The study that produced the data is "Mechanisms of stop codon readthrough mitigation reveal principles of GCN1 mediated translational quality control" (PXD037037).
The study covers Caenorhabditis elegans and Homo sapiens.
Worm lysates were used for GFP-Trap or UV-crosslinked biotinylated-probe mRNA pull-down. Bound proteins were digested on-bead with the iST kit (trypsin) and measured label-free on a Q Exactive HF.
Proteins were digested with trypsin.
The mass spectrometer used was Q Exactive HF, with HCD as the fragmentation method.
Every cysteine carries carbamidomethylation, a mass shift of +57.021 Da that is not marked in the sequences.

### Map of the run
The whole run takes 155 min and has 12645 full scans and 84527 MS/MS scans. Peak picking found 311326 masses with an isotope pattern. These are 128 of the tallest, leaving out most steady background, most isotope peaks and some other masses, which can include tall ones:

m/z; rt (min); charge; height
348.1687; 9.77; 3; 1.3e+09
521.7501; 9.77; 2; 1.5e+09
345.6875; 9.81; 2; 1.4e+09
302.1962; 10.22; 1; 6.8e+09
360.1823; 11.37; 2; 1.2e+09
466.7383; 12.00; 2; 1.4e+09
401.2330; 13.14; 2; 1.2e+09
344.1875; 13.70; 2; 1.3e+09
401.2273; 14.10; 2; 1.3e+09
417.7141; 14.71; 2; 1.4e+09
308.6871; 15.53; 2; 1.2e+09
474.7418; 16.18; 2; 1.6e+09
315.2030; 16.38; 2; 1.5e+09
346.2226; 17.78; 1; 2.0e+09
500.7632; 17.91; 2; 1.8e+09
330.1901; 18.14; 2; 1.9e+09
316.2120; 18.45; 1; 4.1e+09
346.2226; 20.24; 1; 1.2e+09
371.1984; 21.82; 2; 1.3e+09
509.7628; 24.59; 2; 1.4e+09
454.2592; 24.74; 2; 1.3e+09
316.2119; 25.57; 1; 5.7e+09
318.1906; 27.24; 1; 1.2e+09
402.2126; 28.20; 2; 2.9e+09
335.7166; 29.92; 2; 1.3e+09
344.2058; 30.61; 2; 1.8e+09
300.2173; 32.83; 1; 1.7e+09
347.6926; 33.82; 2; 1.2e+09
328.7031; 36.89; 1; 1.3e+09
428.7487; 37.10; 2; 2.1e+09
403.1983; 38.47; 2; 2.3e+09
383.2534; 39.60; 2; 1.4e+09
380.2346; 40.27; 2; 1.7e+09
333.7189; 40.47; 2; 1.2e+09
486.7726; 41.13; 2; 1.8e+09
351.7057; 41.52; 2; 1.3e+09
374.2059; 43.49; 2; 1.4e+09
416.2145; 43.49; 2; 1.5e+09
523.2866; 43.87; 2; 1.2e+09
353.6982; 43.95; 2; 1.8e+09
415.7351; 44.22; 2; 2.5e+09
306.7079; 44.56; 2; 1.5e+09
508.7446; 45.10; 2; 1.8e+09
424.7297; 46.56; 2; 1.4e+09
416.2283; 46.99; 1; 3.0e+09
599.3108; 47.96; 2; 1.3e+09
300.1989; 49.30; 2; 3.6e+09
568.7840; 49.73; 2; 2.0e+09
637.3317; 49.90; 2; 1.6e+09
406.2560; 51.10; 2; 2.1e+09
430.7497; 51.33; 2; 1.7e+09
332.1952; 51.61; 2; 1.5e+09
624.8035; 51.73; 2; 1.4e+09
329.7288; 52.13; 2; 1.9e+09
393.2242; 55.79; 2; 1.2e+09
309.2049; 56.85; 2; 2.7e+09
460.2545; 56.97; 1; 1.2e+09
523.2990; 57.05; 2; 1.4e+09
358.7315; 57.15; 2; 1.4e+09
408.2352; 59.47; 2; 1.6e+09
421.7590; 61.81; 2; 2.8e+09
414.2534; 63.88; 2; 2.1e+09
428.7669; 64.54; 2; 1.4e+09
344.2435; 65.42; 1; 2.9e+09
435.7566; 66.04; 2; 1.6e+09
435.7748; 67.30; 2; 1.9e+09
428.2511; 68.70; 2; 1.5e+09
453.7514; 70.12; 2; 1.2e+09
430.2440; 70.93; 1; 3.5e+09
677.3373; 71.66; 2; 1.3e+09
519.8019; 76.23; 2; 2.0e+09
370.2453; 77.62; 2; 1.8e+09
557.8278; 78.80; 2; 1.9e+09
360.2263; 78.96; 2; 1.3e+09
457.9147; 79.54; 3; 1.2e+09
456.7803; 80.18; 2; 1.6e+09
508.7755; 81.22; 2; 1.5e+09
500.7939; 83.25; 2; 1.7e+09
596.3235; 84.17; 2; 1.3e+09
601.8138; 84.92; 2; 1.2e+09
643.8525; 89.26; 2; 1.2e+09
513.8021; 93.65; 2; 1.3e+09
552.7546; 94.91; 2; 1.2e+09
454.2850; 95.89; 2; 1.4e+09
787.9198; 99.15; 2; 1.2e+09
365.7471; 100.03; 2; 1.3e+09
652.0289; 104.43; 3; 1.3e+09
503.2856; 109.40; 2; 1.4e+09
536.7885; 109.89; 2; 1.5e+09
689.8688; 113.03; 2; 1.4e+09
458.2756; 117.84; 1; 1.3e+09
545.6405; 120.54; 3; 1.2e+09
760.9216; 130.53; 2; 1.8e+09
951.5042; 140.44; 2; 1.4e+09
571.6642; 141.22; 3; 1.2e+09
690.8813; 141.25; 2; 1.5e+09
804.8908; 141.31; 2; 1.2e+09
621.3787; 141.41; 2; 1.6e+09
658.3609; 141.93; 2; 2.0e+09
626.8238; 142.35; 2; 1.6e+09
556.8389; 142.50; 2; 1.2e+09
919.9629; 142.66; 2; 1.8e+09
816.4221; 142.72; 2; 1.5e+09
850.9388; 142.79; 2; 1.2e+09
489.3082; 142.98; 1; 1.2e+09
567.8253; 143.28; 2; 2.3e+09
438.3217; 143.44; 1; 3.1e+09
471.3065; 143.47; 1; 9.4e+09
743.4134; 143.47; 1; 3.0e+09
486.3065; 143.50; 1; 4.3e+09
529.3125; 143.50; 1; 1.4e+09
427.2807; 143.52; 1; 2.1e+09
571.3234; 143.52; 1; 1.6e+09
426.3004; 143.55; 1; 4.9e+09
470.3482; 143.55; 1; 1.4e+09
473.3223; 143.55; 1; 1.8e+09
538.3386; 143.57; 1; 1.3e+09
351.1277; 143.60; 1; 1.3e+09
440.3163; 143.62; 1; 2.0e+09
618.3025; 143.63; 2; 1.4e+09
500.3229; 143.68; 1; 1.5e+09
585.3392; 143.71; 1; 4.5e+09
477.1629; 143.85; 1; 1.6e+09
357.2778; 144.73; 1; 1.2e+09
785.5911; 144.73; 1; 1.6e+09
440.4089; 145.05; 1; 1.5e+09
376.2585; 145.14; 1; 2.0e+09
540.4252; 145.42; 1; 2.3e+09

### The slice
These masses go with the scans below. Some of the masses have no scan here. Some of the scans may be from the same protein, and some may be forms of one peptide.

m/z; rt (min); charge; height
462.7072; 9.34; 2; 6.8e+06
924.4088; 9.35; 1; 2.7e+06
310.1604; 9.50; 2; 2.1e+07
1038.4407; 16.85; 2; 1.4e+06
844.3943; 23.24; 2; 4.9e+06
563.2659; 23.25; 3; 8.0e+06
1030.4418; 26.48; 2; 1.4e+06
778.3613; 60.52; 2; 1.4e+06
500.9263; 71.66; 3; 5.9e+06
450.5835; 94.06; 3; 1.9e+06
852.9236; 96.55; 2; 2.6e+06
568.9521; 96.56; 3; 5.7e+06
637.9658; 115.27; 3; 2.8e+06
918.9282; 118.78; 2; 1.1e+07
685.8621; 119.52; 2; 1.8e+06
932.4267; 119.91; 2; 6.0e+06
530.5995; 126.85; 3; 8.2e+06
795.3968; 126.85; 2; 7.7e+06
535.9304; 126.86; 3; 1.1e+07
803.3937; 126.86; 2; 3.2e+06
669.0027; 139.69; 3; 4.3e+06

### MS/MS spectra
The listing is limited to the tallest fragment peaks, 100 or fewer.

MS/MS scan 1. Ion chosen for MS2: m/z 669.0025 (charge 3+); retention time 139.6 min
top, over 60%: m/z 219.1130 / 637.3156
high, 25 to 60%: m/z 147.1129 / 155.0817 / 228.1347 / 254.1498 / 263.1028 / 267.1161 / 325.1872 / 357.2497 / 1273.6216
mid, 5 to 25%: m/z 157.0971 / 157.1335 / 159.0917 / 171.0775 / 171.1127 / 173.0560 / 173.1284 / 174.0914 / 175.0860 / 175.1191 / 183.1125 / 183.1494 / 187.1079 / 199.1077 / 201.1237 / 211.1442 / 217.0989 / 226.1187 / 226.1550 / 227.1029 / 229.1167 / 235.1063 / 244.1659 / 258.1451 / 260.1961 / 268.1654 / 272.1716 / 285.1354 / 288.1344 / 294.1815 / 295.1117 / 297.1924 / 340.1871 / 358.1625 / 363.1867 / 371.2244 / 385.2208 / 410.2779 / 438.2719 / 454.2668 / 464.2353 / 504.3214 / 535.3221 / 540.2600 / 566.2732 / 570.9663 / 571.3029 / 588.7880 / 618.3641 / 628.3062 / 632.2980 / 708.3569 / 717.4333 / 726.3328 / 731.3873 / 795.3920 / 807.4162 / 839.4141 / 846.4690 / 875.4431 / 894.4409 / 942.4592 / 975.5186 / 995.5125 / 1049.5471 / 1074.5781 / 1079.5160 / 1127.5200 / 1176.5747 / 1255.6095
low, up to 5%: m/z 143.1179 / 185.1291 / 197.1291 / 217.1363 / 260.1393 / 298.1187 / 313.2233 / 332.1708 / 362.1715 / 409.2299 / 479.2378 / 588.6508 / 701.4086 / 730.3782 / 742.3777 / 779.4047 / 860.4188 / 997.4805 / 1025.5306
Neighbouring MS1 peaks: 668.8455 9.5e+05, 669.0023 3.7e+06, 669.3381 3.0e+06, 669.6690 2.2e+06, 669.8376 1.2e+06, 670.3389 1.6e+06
What each peak is: y1 = 147.1129; y3 = 363.1867; y4 = 464.2353; y6 = 708.3569; y7 = 795.3920; y8 = 942.4592; y9 = 1079.5160; y9^2+ = 540.2600; y10 = 1176.5747; y10^2+ = 588.7880; y11 = 1273.6216; y11^2+ = 637.3156; y15^2+ = 807.4162; y16^3+ = 570.9663; b2 = 295.1117; y2-H2O = 258.1451; y11-H2O = 1255.6095; y11-H2O^2+ = 628.3062; a2 = 267.1161; int GVA = 228.1347; int PGV = 254.1498; int PGVA = 325.1872; int PPH = 332.1708; int PGVAL = 438.2719; int PPHF = 479.2378; int PGVALP = 535.3221; int PPHFS = 566.2732; y16^3+ 13C = 571.3029
Top candidate: YMPGVALPPHFSPFTSEK (prob. 0.99)
Another precursor seems to contribute: FDVEEVNFPLK/2 at m/z 668.84, with y2 = 260.1961; b2 = 263.1028; y3 = 357.2497; b3 = 362.1715; y4 = 504.3214; y5 = 618.3641; y6 = 717.4333; y7 = 846.4690; y8 = 975.5186; y9 = 1074.5781

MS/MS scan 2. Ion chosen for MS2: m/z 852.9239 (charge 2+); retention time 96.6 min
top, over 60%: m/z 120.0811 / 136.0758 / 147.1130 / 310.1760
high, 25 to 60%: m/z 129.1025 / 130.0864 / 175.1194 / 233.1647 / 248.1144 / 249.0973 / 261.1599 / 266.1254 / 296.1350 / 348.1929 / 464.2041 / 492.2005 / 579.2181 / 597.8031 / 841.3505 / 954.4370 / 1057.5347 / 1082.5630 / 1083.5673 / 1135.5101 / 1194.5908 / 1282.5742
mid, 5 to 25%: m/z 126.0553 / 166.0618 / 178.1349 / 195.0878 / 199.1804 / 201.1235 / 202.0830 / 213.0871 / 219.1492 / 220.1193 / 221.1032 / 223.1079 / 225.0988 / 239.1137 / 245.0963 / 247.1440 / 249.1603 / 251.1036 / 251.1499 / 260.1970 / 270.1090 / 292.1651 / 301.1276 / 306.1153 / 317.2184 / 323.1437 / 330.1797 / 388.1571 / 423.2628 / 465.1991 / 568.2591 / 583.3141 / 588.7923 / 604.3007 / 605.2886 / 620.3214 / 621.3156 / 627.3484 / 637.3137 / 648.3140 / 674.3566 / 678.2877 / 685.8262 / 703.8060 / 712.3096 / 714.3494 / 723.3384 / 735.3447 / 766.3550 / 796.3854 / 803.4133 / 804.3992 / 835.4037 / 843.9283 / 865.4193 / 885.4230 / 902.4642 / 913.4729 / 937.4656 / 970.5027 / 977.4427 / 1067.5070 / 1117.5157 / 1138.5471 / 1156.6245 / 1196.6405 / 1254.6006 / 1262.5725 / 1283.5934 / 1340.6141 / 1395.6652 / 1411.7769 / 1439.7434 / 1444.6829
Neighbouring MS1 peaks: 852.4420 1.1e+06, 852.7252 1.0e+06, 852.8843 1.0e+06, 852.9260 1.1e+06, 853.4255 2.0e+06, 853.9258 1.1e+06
What each peak is: y1 = 147.1130; y2 = 310.1760; y3 = 423.2628; y5 = 627.3484; y8 = 913.4729; y9 = 970.5027; y10 = 1057.5347; y11 = 1194.5908; y11^2+ = 597.8031; y13 = 1444.6829; y14^2+ = 796.3854; b2 = 261.1599; b3 = 348.1929; b5 = 648.3140; b6 = 735.3447; b9 = 977.4427; b11 = 1135.5101; b11^2+ = 568.2591; b12 = 1282.5742; b13 = 1395.6652; y1-H2O = 129.1025; y1-NH3 = 130.0864; y2-H2O = 292.1651; y11-H2O^2+ = 588.7923; y12-NH3 = 1340.6141; b3-H2O = 330.1797; b11-H2O = 1117.5157; a2 = 233.1647; a5 = 620.3214; precursor-H2O^2+ = 843.9283; int SGG = 202.0830; int SY-CO = 223.1079; int HS = 225.0988; int SY = 251.1036; int YH = 301.1276; imm F = 120.0811; imm Y = 136.0758
Top candidate: LFSYHSGGQTGFLYK (prob. 0.99)

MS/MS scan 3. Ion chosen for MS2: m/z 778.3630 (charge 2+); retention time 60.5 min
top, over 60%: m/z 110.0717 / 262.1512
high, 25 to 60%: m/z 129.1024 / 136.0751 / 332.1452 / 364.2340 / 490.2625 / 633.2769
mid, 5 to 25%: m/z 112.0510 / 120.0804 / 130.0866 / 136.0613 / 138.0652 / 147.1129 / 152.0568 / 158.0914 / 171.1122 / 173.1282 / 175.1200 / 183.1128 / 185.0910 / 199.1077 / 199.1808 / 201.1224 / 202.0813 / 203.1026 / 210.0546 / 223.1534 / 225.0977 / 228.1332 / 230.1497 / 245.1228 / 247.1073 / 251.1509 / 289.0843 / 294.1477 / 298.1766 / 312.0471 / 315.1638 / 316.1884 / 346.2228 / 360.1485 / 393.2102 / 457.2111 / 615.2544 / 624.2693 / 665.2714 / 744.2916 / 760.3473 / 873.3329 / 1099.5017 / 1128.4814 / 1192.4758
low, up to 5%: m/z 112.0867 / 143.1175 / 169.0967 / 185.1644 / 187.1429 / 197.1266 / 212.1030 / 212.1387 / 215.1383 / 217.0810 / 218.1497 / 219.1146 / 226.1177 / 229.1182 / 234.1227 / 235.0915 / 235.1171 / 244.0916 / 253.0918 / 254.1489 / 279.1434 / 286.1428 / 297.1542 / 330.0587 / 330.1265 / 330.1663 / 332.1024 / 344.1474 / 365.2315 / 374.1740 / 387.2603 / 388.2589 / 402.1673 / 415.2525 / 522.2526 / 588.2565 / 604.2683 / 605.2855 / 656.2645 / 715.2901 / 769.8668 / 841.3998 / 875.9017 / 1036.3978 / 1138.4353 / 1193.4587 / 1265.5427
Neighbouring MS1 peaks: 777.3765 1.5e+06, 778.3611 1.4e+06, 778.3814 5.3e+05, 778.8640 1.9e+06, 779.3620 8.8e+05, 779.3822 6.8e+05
What each peak is: y1 = 147.1129; y2 = 294.1477; y3 = 457.2111; y5 = 715.2901; y9 = 1192.4758; y10^2+ = 665.2714; b3 = 364.2340; b9 = 1099.5017; y1-H2O = 129.1024; y1-NH3 = 130.0866; y2-CH4SO = 230.1497; y3-CH4SO = 393.2102; y4-CH4SO = 522.2526; y9-CH4SO = 1128.4814; y10-CH4SO = 1265.5427; y10-CH4SO^2+ = 633.2769; y10-H2O^2+ = 656.2645; b3-H2O = 346.2228; a2 = 199.1808; imm H = 110.0717; imm F = 120.0804; imm Y = 136.0751
Top candidate: LIHSENFEEYM(ox)K (prob. 0.99)

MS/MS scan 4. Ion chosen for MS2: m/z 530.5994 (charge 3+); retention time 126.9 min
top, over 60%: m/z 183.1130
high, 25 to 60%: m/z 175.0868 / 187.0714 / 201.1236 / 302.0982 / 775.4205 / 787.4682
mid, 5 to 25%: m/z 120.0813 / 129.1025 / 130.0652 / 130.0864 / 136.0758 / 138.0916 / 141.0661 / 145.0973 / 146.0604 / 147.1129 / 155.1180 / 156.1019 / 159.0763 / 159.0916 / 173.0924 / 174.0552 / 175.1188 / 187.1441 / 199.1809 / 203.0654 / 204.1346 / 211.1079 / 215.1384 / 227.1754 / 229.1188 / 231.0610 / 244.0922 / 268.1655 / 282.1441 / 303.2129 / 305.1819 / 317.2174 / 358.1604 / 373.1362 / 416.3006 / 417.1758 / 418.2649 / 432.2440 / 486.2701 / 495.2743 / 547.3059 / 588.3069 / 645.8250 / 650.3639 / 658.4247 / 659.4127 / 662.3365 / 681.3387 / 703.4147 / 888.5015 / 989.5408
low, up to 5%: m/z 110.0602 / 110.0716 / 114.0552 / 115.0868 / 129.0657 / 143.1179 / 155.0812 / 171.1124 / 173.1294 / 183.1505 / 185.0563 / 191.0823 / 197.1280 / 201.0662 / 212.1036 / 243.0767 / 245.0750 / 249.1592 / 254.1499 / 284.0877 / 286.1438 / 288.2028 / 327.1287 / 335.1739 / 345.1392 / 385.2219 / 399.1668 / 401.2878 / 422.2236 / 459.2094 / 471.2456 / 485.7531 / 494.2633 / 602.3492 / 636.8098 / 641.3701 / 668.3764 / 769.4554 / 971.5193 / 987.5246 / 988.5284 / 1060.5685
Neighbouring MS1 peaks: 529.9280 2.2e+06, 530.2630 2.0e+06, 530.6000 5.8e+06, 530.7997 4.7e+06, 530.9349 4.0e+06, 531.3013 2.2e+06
What each peak is: y1 = 147.1129; y2 = 303.2129; y3 = 416.3006; y5 = 658.4247; y6 = 787.4682; y7 = 989.5408; y7^2+ = 495.2743; y9^2+ = 588.3069; y10^2+ = 645.8250; y11^2+ = 681.3387; b2 = 229.1188; y1-H2O = 129.1025; y1-NH3 = 130.0864; y6-H2O = 769.4554; y7-H2O^2+ = 486.2701; y10-H2O^2+ = 636.8098; b2-H2O = 211.1079; b3-H2O = 282.1441; a2 = 201.1236; int ADD = 302.0982; int ADDA = 373.1362; imm W = 159.0916
Top candidate: EVADDAW(ox)EELLRK (prob. 0.90)

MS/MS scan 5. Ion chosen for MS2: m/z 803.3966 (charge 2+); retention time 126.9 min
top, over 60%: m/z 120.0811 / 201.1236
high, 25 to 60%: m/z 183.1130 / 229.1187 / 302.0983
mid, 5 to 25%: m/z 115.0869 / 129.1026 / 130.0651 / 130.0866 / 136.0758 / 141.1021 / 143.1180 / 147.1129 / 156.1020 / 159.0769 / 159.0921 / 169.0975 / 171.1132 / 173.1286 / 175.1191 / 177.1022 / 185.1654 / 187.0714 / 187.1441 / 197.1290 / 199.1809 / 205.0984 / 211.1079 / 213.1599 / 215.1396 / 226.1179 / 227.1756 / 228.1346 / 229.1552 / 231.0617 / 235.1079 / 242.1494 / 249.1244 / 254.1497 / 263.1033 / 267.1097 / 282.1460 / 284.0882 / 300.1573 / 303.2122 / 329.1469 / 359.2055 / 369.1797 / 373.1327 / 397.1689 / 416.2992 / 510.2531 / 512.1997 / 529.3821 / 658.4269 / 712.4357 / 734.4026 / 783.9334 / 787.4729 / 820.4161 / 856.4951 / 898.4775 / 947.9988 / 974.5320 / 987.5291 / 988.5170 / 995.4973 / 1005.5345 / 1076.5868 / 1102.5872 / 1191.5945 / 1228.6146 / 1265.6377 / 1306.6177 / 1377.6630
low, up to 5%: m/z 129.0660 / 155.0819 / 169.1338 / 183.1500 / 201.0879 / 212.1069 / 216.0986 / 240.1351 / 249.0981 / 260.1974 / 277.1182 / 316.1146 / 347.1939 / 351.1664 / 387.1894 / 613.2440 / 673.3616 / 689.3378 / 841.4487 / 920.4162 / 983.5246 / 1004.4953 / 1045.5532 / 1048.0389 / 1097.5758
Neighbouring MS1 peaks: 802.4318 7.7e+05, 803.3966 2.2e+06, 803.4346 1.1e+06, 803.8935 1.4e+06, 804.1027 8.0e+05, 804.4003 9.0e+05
Relative to scan 4, this peptide measures about 16.00 Da heavier. Shared peaks include scan 4's b2, y1, y2, y3, y5 and y6. Moved by the same mass, divided by the ion's charge: that scan's y7 to 1005.5345, y11^2+ to 689.3378.
What each peak is: y1 = 147.1129; y2 = 303.2122; y3 = 416.2992; y4 = 529.3821; y5 = 658.4269; y6 = 787.4729; y7 = 1005.5345; y8 = 1076.5868; y9 = 1191.5945; y10 = 1306.6177; y11 = 1377.6630; y11^2+ = 689.3378; b2 = 229.1187; b3 = 300.1573; y1-H2O = 129.1026; y1-NH3 = 130.0866; y7-H2O = 987.5291; y7-NH3 = 988.5170; b2-H2O = 211.1079; b3-H2O = 282.1460; b4-H2O = 397.1689; b5-H2O = 512.1997; a2 = 201.1236; int ADD = 302.0983; imm W = 159.0921
Top candidate: EVADDAW(diox)EELLRK (prob. 0.90)

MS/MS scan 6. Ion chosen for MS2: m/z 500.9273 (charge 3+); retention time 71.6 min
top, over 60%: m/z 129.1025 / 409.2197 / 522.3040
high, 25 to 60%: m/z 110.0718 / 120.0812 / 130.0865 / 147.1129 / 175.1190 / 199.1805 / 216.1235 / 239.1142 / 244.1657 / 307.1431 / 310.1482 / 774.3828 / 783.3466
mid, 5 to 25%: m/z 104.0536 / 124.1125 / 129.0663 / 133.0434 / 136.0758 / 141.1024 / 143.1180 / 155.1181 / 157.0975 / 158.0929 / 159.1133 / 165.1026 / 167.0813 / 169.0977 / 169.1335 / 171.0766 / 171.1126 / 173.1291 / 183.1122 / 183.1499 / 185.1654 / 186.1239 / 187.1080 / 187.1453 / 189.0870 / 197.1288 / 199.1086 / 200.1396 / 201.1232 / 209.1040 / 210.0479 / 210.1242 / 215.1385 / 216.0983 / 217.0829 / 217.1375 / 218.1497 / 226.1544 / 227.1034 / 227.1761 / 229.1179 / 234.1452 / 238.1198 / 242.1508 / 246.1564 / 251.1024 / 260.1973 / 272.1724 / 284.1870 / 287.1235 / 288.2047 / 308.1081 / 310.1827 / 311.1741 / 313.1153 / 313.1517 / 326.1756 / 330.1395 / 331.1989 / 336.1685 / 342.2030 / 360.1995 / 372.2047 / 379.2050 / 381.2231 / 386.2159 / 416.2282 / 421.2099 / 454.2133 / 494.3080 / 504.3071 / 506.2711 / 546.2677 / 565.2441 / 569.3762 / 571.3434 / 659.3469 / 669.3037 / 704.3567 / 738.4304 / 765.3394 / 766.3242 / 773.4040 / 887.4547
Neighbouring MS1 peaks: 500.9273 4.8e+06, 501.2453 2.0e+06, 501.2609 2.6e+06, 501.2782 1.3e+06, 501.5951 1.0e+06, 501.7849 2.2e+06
What each peak is: y1 = 147.1129; y2 = 307.1431; y3 = 454.2133; y5 = 669.3037; y6 = 783.3466; b2 = 239.1142; b3 = 310.1482; b4 = 409.2197; b5 = 522.3040; b6^2+ = 310.1827; y1-H2O = 129.1025; y1-NH3 = 130.0865; y4-NH3 = 565.2441; y6-H2O = 765.3394; y6-NH3 = 766.3242; a4 = 381.2231; a5 = 494.3080; int PVN = 311.1741; int NSQ = 330.1395; imm H = 110.0718; imm F = 120.0812; imm C(cam) = 133.0434
Top candidate: THAVLPVNSQFCK (prob. 0.99)

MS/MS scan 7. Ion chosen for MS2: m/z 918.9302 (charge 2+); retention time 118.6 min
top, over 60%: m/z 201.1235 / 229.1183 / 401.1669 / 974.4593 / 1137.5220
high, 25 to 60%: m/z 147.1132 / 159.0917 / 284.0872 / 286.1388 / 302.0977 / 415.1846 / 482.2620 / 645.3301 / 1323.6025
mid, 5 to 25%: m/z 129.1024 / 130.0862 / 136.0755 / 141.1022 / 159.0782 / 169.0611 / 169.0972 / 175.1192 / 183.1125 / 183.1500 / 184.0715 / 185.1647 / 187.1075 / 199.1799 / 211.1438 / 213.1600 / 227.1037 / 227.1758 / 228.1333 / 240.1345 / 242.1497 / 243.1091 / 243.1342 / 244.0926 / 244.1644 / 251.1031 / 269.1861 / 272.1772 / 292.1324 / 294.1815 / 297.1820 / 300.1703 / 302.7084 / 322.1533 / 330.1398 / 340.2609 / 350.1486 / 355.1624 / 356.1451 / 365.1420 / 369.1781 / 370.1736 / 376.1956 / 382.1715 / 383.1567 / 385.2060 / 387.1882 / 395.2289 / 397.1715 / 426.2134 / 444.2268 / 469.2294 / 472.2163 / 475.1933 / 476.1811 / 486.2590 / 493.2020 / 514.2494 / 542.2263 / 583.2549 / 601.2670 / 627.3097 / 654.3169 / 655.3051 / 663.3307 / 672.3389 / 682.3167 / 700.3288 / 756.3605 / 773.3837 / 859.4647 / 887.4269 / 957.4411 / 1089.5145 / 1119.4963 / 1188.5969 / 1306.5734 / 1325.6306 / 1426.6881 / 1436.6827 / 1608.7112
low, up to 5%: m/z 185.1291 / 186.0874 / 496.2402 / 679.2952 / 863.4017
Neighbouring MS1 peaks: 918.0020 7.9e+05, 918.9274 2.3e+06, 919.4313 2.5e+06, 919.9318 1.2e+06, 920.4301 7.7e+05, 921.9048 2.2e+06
What each peak is: y1 = 147.1132; y2 = 294.1815; y3 = 395.2289; y4 = 482.2620; y5 = 645.3301; y6 = 773.3837; y7 = 887.4269; y8 = 974.4593; y9 = 1137.5220; y10 = 1323.6025; y11 = 1436.6827; b2 = 229.1183; b3 = 286.1388; b4 = 401.1669; b5 = 514.2494; b6 = 700.3288; b7 = 863.4017; y1-H2O = 129.1024; y1-NH3 = 130.0862; y5-H2O = 627.3097; y6-NH3 = 756.3605; y8-NH3 = 957.4411; y10-NH3 = 1306.5734; b4-H2O = 383.1567; b5-H2O = 496.2402; b6-H2O = 682.3167; a2 = 201.1235; a5 = 486.2590; a6 = 672.3389; int NQ = 243.1091; int YS = 251.1031; int LW-CO = 272.1772; int EGD-H2O = 284.0872; int LW = 300.1703; int EGD = 302.0977; int WY-CO = 322.1533; int SNQ = 330.1398; int WY = 350.1486; int EGDL = 415.1846; int GDLW = 472.2163; int YSNQ = 493.2020; imm Y = 136.0755; imm W = 159.0917
Top candidate: VEGDLWYSNQYSTFK (prob. 0.99)

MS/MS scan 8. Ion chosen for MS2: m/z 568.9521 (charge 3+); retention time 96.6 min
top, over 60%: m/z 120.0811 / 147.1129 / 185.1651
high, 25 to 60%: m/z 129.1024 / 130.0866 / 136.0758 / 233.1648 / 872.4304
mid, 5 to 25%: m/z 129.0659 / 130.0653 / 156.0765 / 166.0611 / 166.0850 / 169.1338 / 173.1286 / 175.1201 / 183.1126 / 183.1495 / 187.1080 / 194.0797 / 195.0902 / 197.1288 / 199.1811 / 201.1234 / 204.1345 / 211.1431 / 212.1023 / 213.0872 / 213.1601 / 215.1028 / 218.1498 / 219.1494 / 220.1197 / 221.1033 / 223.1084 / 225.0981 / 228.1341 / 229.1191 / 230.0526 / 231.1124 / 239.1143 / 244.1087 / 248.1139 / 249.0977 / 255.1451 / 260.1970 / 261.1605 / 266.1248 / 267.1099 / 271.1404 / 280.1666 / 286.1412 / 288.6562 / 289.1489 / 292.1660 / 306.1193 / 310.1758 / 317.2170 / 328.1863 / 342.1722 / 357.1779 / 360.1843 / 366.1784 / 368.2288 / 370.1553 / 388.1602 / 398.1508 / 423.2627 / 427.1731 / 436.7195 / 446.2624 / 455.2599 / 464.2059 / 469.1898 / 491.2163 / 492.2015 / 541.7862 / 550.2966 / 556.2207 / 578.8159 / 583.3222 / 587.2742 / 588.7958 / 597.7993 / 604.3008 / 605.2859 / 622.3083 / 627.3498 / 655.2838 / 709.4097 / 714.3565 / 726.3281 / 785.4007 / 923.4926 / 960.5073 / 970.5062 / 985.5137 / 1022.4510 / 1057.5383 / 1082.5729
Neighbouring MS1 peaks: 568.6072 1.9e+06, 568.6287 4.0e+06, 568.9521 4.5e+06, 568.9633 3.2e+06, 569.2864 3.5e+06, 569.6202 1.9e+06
The same neutral mass as scan 2, at another charge and at about the same time. Shared peaks include scan 2's b2, y1, y2, y3, y5, y9, y10 and y11^2+.
What each peak is: y1 = 147.1129; y2 = 310.1758; y3 = 423.2627; y5 = 627.3498; y9 = 970.5062; y10 = 1057.5383; y11^2+ = 597.7993; b2 = 261.1605; y1-H2O = 129.1024; y1-NH3 = 130.0866; y2-H2O = 292.1660; y11-H2O^2+ = 588.7958; a2 = 233.1648; int SYH = 388.1602; imm F = 120.0811; imm Y = 136.0758
Top candidate: LFSYHSGGQTGFLYK (prob. 0.99)
Another precursor seems to contribute: QHGWLPISAMHEVAK/3 at m/z 568.63, with y2 = 218.1498; b2 = 266.1248; y3 = 317.2170; y4 = 446.2624; y5 = 583.3222; b5 = 622.3083; y6 = 714.3565; y7 = 785.4007; y8 = 872.4304; y9 = 985.5137; y10 = 1082.5729

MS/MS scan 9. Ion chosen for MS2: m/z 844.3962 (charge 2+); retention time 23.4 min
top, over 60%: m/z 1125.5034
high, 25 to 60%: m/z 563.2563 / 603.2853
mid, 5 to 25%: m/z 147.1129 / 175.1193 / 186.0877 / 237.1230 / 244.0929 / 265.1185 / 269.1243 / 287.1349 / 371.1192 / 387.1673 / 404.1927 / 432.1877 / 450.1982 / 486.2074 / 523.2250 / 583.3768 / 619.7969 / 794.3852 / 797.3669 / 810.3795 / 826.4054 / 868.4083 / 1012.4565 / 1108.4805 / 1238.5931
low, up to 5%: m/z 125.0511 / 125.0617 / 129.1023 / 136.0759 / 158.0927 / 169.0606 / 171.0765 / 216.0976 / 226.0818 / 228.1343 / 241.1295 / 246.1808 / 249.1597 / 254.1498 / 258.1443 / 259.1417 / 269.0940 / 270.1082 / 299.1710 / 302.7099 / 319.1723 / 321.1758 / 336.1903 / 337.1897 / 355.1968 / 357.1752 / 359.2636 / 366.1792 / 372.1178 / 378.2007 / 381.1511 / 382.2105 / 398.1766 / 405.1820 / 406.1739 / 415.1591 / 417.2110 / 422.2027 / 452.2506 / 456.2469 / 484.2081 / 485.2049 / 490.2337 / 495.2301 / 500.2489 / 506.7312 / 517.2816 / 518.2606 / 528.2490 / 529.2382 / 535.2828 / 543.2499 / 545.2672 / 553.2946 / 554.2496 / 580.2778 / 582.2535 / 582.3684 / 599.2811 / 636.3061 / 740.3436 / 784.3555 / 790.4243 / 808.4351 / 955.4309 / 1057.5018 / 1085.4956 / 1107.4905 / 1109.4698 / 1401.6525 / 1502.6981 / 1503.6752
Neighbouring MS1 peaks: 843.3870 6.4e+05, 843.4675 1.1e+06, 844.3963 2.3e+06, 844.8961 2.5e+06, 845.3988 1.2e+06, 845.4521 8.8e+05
What each peak is: y1 = 175.1193; y3 = 319.1723; y5 = 490.2337; y6 = 603.2853; y7 = 740.3436; y8 = 797.3669; y9 = 868.4083; y10 = 955.4309; y11 = 1012.4565; y11^2+ = 506.7312; y12 = 1125.5034; y12^2+ = 563.2563; y13 = 1238.5931; y13^2+ = 619.7969; y14 = 1401.6525; y15 = 1502.6981; b2 = 186.0877; b3 = 287.1349; b4 = 450.1982; b11 = 1085.4956; b11^2+ = 543.2499; y12-H2O = 1107.4905; y12-NH3 = 1108.4805; y12-H2O^2+ = 554.2496; b2-NH3 = 169.0606; b3-H2O = 269.1243; b3-NH3 = 270.1082; b4-H2O = 432.1877; b5-H2O = 545.2672; a2 = 158.0927; a3 = 259.1417; a4 = 422.2027; a11 = 1057.5018; int P(ox)G = 171.0765; int GSA = 216.0976; int TY-CO = 237.1230; int TY = 265.1185; int TYL = 378.2007; int P(ox)GSAGH = 523.2250; imm Y = 136.0759
Top candidate: GQTYLP(ox)GSAGHP(ox)GNSGR (prob. 0.90)

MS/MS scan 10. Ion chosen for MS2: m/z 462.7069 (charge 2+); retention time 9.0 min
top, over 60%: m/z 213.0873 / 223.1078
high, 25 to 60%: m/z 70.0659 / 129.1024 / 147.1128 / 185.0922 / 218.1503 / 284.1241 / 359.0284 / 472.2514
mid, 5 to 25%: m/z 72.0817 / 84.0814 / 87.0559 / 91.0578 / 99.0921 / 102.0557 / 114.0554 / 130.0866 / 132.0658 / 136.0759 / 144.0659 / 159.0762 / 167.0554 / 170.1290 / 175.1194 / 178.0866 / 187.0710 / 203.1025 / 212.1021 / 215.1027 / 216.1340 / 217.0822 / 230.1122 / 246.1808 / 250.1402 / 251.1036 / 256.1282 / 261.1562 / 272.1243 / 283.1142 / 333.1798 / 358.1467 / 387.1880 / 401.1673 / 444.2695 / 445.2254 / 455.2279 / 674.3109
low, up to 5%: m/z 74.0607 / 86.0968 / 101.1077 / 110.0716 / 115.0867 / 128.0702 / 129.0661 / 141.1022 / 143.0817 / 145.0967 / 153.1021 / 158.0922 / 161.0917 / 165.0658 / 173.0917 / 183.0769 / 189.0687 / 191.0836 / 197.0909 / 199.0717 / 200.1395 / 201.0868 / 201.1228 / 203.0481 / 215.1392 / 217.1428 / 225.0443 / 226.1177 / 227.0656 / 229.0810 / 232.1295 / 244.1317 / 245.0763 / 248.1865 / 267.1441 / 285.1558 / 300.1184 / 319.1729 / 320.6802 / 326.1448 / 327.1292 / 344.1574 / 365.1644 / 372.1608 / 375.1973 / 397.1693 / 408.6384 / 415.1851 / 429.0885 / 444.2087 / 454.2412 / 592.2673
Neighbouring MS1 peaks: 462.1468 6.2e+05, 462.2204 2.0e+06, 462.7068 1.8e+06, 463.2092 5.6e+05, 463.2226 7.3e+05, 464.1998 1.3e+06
What each peak is: y1 = 147.1128; y2 = 261.1562; y3 = 375.1973; y4 = 472.2514; y6 = 674.3109; b2 = 251.1036; y1-H2O = 129.1024; y1-NH3 = 130.0866; y2-NH3 = 244.1317; y4-H2O = 454.2412; y4-NH3 = 455.2279; a2 = 223.1078; int SDP = 300.1184; int PNN = 326.1448; int DPN = 327.1292; imm P = 70.0659; imm K-NH3 = 84.0814; imm N = 87.0559; imm K = 101.1077; imm Y = 136.0759
Top candidate: SYSDPNNK (prob. 0.95)

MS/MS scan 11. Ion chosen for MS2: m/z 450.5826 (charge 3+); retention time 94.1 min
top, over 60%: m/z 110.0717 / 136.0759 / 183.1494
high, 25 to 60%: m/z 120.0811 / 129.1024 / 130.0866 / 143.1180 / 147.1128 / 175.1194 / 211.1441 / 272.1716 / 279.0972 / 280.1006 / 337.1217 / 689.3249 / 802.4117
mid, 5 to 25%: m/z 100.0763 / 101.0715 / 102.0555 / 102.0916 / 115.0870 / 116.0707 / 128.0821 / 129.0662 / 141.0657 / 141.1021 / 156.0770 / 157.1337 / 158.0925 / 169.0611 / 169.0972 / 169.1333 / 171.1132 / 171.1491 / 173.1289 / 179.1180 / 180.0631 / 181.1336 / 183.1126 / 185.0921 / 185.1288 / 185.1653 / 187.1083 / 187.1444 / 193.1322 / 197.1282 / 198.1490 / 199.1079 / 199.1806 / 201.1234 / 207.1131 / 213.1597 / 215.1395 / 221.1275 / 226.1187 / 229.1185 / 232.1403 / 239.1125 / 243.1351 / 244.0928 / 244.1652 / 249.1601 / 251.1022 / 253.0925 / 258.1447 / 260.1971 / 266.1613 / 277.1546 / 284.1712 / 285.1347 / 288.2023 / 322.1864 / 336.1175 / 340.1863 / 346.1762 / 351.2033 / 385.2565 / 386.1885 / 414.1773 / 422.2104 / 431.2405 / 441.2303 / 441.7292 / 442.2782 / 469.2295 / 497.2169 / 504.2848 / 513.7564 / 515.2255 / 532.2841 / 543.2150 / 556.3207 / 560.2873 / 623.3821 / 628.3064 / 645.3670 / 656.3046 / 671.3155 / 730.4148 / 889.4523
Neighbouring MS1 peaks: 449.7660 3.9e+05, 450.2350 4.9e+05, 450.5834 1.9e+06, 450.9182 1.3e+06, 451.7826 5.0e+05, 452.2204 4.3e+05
What each peak is: y1 = 175.1194; y2 = 288.2023; y3 = 385.2565; y3^2+ = 193.1322; y5 = 556.3207; y8 = 889.4523; y9^2+ = 513.7564; b2 = 211.1441; y1-NH3 = 158.0925; a2 = 183.1494; imm H = 110.0717; imm F = 120.0811
Top candidate: IPIHDAFGNPLR (prob. 0.95)

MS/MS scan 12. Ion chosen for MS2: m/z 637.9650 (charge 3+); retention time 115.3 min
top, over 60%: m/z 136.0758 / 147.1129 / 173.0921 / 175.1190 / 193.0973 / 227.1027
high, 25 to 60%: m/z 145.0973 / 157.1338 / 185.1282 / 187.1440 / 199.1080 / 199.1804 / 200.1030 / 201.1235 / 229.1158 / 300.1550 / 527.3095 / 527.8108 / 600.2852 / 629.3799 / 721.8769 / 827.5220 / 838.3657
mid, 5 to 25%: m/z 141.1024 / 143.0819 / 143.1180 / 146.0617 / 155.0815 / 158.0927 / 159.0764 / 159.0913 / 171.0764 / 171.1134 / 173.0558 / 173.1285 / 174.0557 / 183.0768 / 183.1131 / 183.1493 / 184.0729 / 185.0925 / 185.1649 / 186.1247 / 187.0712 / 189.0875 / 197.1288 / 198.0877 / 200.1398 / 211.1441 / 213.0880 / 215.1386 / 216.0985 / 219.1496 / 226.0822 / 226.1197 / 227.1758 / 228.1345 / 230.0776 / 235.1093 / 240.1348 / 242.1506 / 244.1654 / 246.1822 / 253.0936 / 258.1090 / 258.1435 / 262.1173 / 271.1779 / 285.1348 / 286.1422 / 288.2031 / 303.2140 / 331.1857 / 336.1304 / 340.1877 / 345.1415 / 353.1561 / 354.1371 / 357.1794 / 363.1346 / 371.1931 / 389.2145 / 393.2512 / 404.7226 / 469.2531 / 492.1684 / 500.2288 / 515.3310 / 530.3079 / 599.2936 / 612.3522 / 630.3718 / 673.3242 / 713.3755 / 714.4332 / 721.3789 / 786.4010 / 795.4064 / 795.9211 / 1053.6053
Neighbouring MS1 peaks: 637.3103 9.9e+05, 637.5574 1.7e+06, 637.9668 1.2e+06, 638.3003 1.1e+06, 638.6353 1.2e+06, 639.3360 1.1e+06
What each peak is: none
Top candidate: no peptide assigned

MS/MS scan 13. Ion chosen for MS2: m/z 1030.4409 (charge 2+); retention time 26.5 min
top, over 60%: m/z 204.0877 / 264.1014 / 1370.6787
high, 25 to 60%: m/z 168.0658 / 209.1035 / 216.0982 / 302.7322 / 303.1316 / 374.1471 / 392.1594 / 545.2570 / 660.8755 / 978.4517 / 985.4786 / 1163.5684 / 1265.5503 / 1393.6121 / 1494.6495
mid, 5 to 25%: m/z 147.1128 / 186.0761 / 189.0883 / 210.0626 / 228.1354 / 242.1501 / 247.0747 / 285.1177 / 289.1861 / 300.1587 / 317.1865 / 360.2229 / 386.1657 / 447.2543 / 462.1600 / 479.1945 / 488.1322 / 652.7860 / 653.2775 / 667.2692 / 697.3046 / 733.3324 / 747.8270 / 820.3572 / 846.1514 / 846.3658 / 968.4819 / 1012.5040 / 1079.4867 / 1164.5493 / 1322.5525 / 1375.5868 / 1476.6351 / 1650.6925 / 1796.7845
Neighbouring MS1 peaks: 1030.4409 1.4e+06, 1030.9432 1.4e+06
What each peak is: y2 = 264.1014; y3 = 392.1594; y4 = 479.1945; y6 = 667.2692; b5 = 545.2570; b7 = 733.3324; b8 = 820.3572; b10 = 978.4517; b11 = 1079.4867; b13 = 1265.5503; b14 = 1322.5525; b15 = 1393.6121; b15^2+ = 697.3046; b16 = 1494.6495; b16^2+ = 747.8270; b19 = 1796.7845; y2-NH3 = 247.0747; y3-H2O = 374.1471; y4-NH3 = 462.1600; b14-H2O^2+ = 652.7860; b14-NH3^2+ = 653.2775; b15-H2O = 1375.5868; b16-H2O = 1476.6351; b18-H2O = 1650.6925; int ST = 189.0883; int SQ = 216.0982; int SSQ-H2O = 285.1177; int SSQ = 303.1316
Top candidate: KTEADSTSGTTGEGATSSQMN (prob. 0.99)

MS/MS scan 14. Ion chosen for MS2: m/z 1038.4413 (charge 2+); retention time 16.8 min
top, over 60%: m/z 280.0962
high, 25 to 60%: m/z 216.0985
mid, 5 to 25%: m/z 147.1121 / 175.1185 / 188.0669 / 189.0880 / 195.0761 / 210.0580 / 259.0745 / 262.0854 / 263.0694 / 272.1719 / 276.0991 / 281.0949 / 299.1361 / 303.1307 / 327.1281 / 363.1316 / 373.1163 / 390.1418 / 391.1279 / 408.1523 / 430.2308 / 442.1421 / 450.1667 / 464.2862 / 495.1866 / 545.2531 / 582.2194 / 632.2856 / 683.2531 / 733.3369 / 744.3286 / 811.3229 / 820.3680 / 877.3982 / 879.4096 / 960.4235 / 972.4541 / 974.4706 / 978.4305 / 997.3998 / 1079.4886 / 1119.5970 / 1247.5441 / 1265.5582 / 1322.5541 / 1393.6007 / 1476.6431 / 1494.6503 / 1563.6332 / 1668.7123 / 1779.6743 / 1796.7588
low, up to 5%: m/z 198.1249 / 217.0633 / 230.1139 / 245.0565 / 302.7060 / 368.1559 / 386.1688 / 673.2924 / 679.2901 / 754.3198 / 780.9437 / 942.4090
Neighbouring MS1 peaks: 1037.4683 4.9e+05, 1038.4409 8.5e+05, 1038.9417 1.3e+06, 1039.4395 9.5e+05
Compared with scan 13, this peptide measures about 16.00 Da heavier. Shared peaks include that scan's b8, b10, b11, b13, b14, b15, b16 and b19. Shifted by that mass: scan 13's y2 to 280.0962, y3 to 408.1523, y4 to 495.1866.
What each peak is: y2 = 280.0962; y3 = 408.1523; y4 = 495.1866; y5 = 582.2194; y6 = 683.2531; y8 = 811.3229; y10 = 997.3998; b4 = 430.2308; b5 = 545.2531; b6 = 632.2856; b7 = 733.3369; b8 = 820.3680; b9 = 877.3982; b10 = 978.4305; b11 = 1079.4886; b13 = 1265.5582; b14 = 1322.5541; b15 = 1393.6007; b16 = 1494.6503; b18 = 1668.7123; b19 = 1796.7588; y2-CH4SO = 216.0985; y2-H2O = 262.0854; y2-NH3 = 263.0694; y3-H2O = 390.1418; y3-NH3 = 391.1279; b10-H2O = 960.4235; b13-H2O = 1247.5441; b16-H2O = 1476.6431; int ST = 189.0880; int GAT = 230.1139; int QM(ox) = 276.0991; int SSQ = 303.1307; int SQM(ox) = 363.1316; int SSQM(ox) = 450.1667
Top candidate: KTEADSTSGTTGEGATSSQM(ox)N (prob. 0.99)

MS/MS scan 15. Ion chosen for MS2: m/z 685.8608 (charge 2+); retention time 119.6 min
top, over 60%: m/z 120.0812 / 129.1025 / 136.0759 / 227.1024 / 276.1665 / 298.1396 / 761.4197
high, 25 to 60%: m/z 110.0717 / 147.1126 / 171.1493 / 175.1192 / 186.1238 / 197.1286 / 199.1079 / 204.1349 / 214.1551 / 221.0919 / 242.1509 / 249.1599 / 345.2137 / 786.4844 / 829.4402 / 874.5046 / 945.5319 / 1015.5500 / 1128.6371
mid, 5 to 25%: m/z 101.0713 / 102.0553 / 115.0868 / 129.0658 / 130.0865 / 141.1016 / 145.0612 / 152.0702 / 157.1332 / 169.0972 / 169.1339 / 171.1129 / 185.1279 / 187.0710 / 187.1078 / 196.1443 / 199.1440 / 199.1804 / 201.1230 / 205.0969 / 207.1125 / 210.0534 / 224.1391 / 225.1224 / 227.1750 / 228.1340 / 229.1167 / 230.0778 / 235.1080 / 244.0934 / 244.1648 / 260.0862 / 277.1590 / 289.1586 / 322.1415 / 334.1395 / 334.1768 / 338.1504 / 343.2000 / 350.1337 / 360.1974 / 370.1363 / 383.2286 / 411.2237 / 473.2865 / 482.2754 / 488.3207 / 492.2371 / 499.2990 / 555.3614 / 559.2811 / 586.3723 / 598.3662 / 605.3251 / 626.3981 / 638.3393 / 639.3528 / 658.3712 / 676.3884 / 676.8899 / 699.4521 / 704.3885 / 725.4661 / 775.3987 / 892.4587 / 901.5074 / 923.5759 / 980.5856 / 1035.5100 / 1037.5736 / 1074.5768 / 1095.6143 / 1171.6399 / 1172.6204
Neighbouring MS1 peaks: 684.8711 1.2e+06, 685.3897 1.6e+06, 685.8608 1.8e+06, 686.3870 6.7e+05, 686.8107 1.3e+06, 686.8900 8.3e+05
What each peak is: y1 = 175.1192; y4 = 499.2990; y5 = 598.3662; y6 = 761.4197; y7 = 874.5046; y8 = 1037.5736; b2 = 205.0969; b3 = 334.1395; y4-NH3 = 482.2754; int GEY = 350.1337; imm Q = 101.0713; imm E = 102.0553; imm F = 120.0812; imm Y = 136.0759
Top candidate: FGEYLYVPVQR (prob. 0.99)
Another precursor seems to contribute: VVPEAIGVLTDTR/2 at m/z 685.39, with b2 = 199.1440; y2 = 276.1665; y4 = 492.2371; y5 = 605.3251; y6 = 704.3885; y9 = 945.5319; y10 = 1074.5768

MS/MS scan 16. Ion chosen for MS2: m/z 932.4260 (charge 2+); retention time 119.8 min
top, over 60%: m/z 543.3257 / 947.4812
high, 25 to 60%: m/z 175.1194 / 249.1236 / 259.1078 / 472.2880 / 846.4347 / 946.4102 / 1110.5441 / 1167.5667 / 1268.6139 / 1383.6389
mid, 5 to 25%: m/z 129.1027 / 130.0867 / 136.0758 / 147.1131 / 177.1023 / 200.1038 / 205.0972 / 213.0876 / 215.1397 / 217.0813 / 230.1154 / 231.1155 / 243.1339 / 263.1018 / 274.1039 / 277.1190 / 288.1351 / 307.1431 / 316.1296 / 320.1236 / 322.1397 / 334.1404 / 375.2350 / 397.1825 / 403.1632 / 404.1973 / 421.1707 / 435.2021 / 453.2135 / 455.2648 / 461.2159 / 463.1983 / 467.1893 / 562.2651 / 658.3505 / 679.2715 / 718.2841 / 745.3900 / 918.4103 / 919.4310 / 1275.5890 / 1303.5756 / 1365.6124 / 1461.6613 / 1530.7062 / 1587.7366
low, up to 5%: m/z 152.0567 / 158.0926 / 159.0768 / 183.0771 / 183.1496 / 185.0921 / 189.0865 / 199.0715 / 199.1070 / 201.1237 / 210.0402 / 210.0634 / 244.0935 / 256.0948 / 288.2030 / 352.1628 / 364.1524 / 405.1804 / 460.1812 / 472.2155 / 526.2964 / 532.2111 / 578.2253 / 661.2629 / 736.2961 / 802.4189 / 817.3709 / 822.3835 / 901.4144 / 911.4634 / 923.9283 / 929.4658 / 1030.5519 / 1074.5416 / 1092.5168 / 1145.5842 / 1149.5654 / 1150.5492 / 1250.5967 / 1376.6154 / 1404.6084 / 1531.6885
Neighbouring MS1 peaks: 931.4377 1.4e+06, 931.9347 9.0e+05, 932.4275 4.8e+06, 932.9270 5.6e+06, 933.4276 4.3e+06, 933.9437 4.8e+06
What each peak is: y1 = 175.1194; y2 = 288.2030; y3 = 375.2350; y4 = 472.2880; y5 = 543.3257; y6 = 658.3505; y7 = 745.3900; y8 = 846.4347; y9 = 947.4812; y10 = 1110.5441; y11 = 1167.5667; y12 = 1268.6139; y13 = 1383.6389; y14 = 1530.7062; y15 = 1587.7366; b2 = 277.1190; b3 = 334.1404; y1-NH3 = 158.0926; y4-NH3 = 455.2648; y5-NH3 = 526.2964; y9-H2O = 929.4658; y11-H2O = 1149.5654; y11-NH3 = 1150.5492; y12-H2O = 1250.5967; b2-H2O = 259.1078; b3-H2O = 316.1296; b4-H2O = 463.1983; b5-H2O = 578.2253; b6-H2O = 679.2715; b7-H2O = 736.2961; a2 = 249.1236; int TG = 159.0768; int FG-CO = 177.1023; int PS = 185.0921; int TS = 189.0865; int DT-H2O = 199.0715; int SI = 201.1237; int FG = 205.0972; int DT = 217.0813; int DTG-H2O = 256.0948; int FD = 263.1018; int DTG = 274.1039; int GFD = 320.1236; int TGY = 322.1397; int FDT = 364.1524; int GFDT = 421.1707; imm Y = 136.0758
Top candidate: EFGFDTGYTTSDAPSIR (prob. 0.99)

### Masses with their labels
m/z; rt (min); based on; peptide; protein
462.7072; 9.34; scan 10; SYSDPNNK; Domain of unknown function DX domain-containing protein (O01600)
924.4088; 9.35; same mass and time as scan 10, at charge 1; SYSDPNNK; Domain of unknown function DX domain-containing protein (O01600)
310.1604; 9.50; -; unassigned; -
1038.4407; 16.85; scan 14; KTEADSTSGTTGEGATSSQM(ox)N; Domain of unknown function DX domain-containing protein (O01600)
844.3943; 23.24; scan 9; GQTYLP(ox)GSAGHP(ox)GNSGR; col-106
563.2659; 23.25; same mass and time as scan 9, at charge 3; GQTYLP(ox)GSAGHP(ox)GNSGR; col-106
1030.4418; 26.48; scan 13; KTEADSTSGTTGEGATSSQMN; Domain of unknown function DX domain-containing protein (O01600)
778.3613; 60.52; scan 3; LIHSENFEEYM(ox)K; lbp-6
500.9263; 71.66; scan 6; THAVLPVNSQFCK; Domain of unknown function DX domain-containing protein (O01600)
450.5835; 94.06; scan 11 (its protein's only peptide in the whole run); IPIHDAFGNPLR; apc-10 (rests on one peptide)
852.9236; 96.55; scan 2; LFSYHSGGQTGFLYK; Domain of unknown function DX domain-containing protein (O01600)
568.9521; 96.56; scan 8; LFSYHSGGQTGFLYK; Domain of unknown function DX domain-containing protein (O01600)
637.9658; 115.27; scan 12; unassigned; -
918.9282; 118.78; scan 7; VEGDLWYSNQYSTFK; lbp-6
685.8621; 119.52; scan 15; FGEYLYVPVQR; DUF3105 domain-containing protein (Q9XWU5)
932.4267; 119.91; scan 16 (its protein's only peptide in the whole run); EFGFDTGYTTSDAPSIR; ptr-24 (rests on one peptide)
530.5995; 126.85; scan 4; EVADDAW(ox)EELLRK; col-106
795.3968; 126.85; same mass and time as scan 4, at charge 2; EVADDAW(ox)EELLRK; col-106
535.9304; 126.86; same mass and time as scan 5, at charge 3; EVADDAW(diox)EELLRK; col-106
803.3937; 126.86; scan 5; EVADDAW(diox)EELLRK; col-106
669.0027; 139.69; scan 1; YMPGVALPPHFSPFTSEK; lpd-7

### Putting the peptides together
- Scans 2, 6, 8, 10, 13 and 14: 4 peptides of Domain of unknown function DX domain-containing protein (CELE_T10E9.4, O01600). These scans cover residues 103-117, 289-301, 324-331 and 629-649 of its 649 residues.
- Scans 3 and 7: 2 peptides of Fatty acid-binding protein homolog 6 (lbp-6, O01812). These scans cover residues 11-22 and 45-59 of its 135 residues.
- Scans 4, 5 and 9: 2 peptides of Nematode cuticle collagen N-terminal domain-containing protein (col-106, Q8MXT6). These scans cover residues 46-58 and 201-217 of its 296 residues.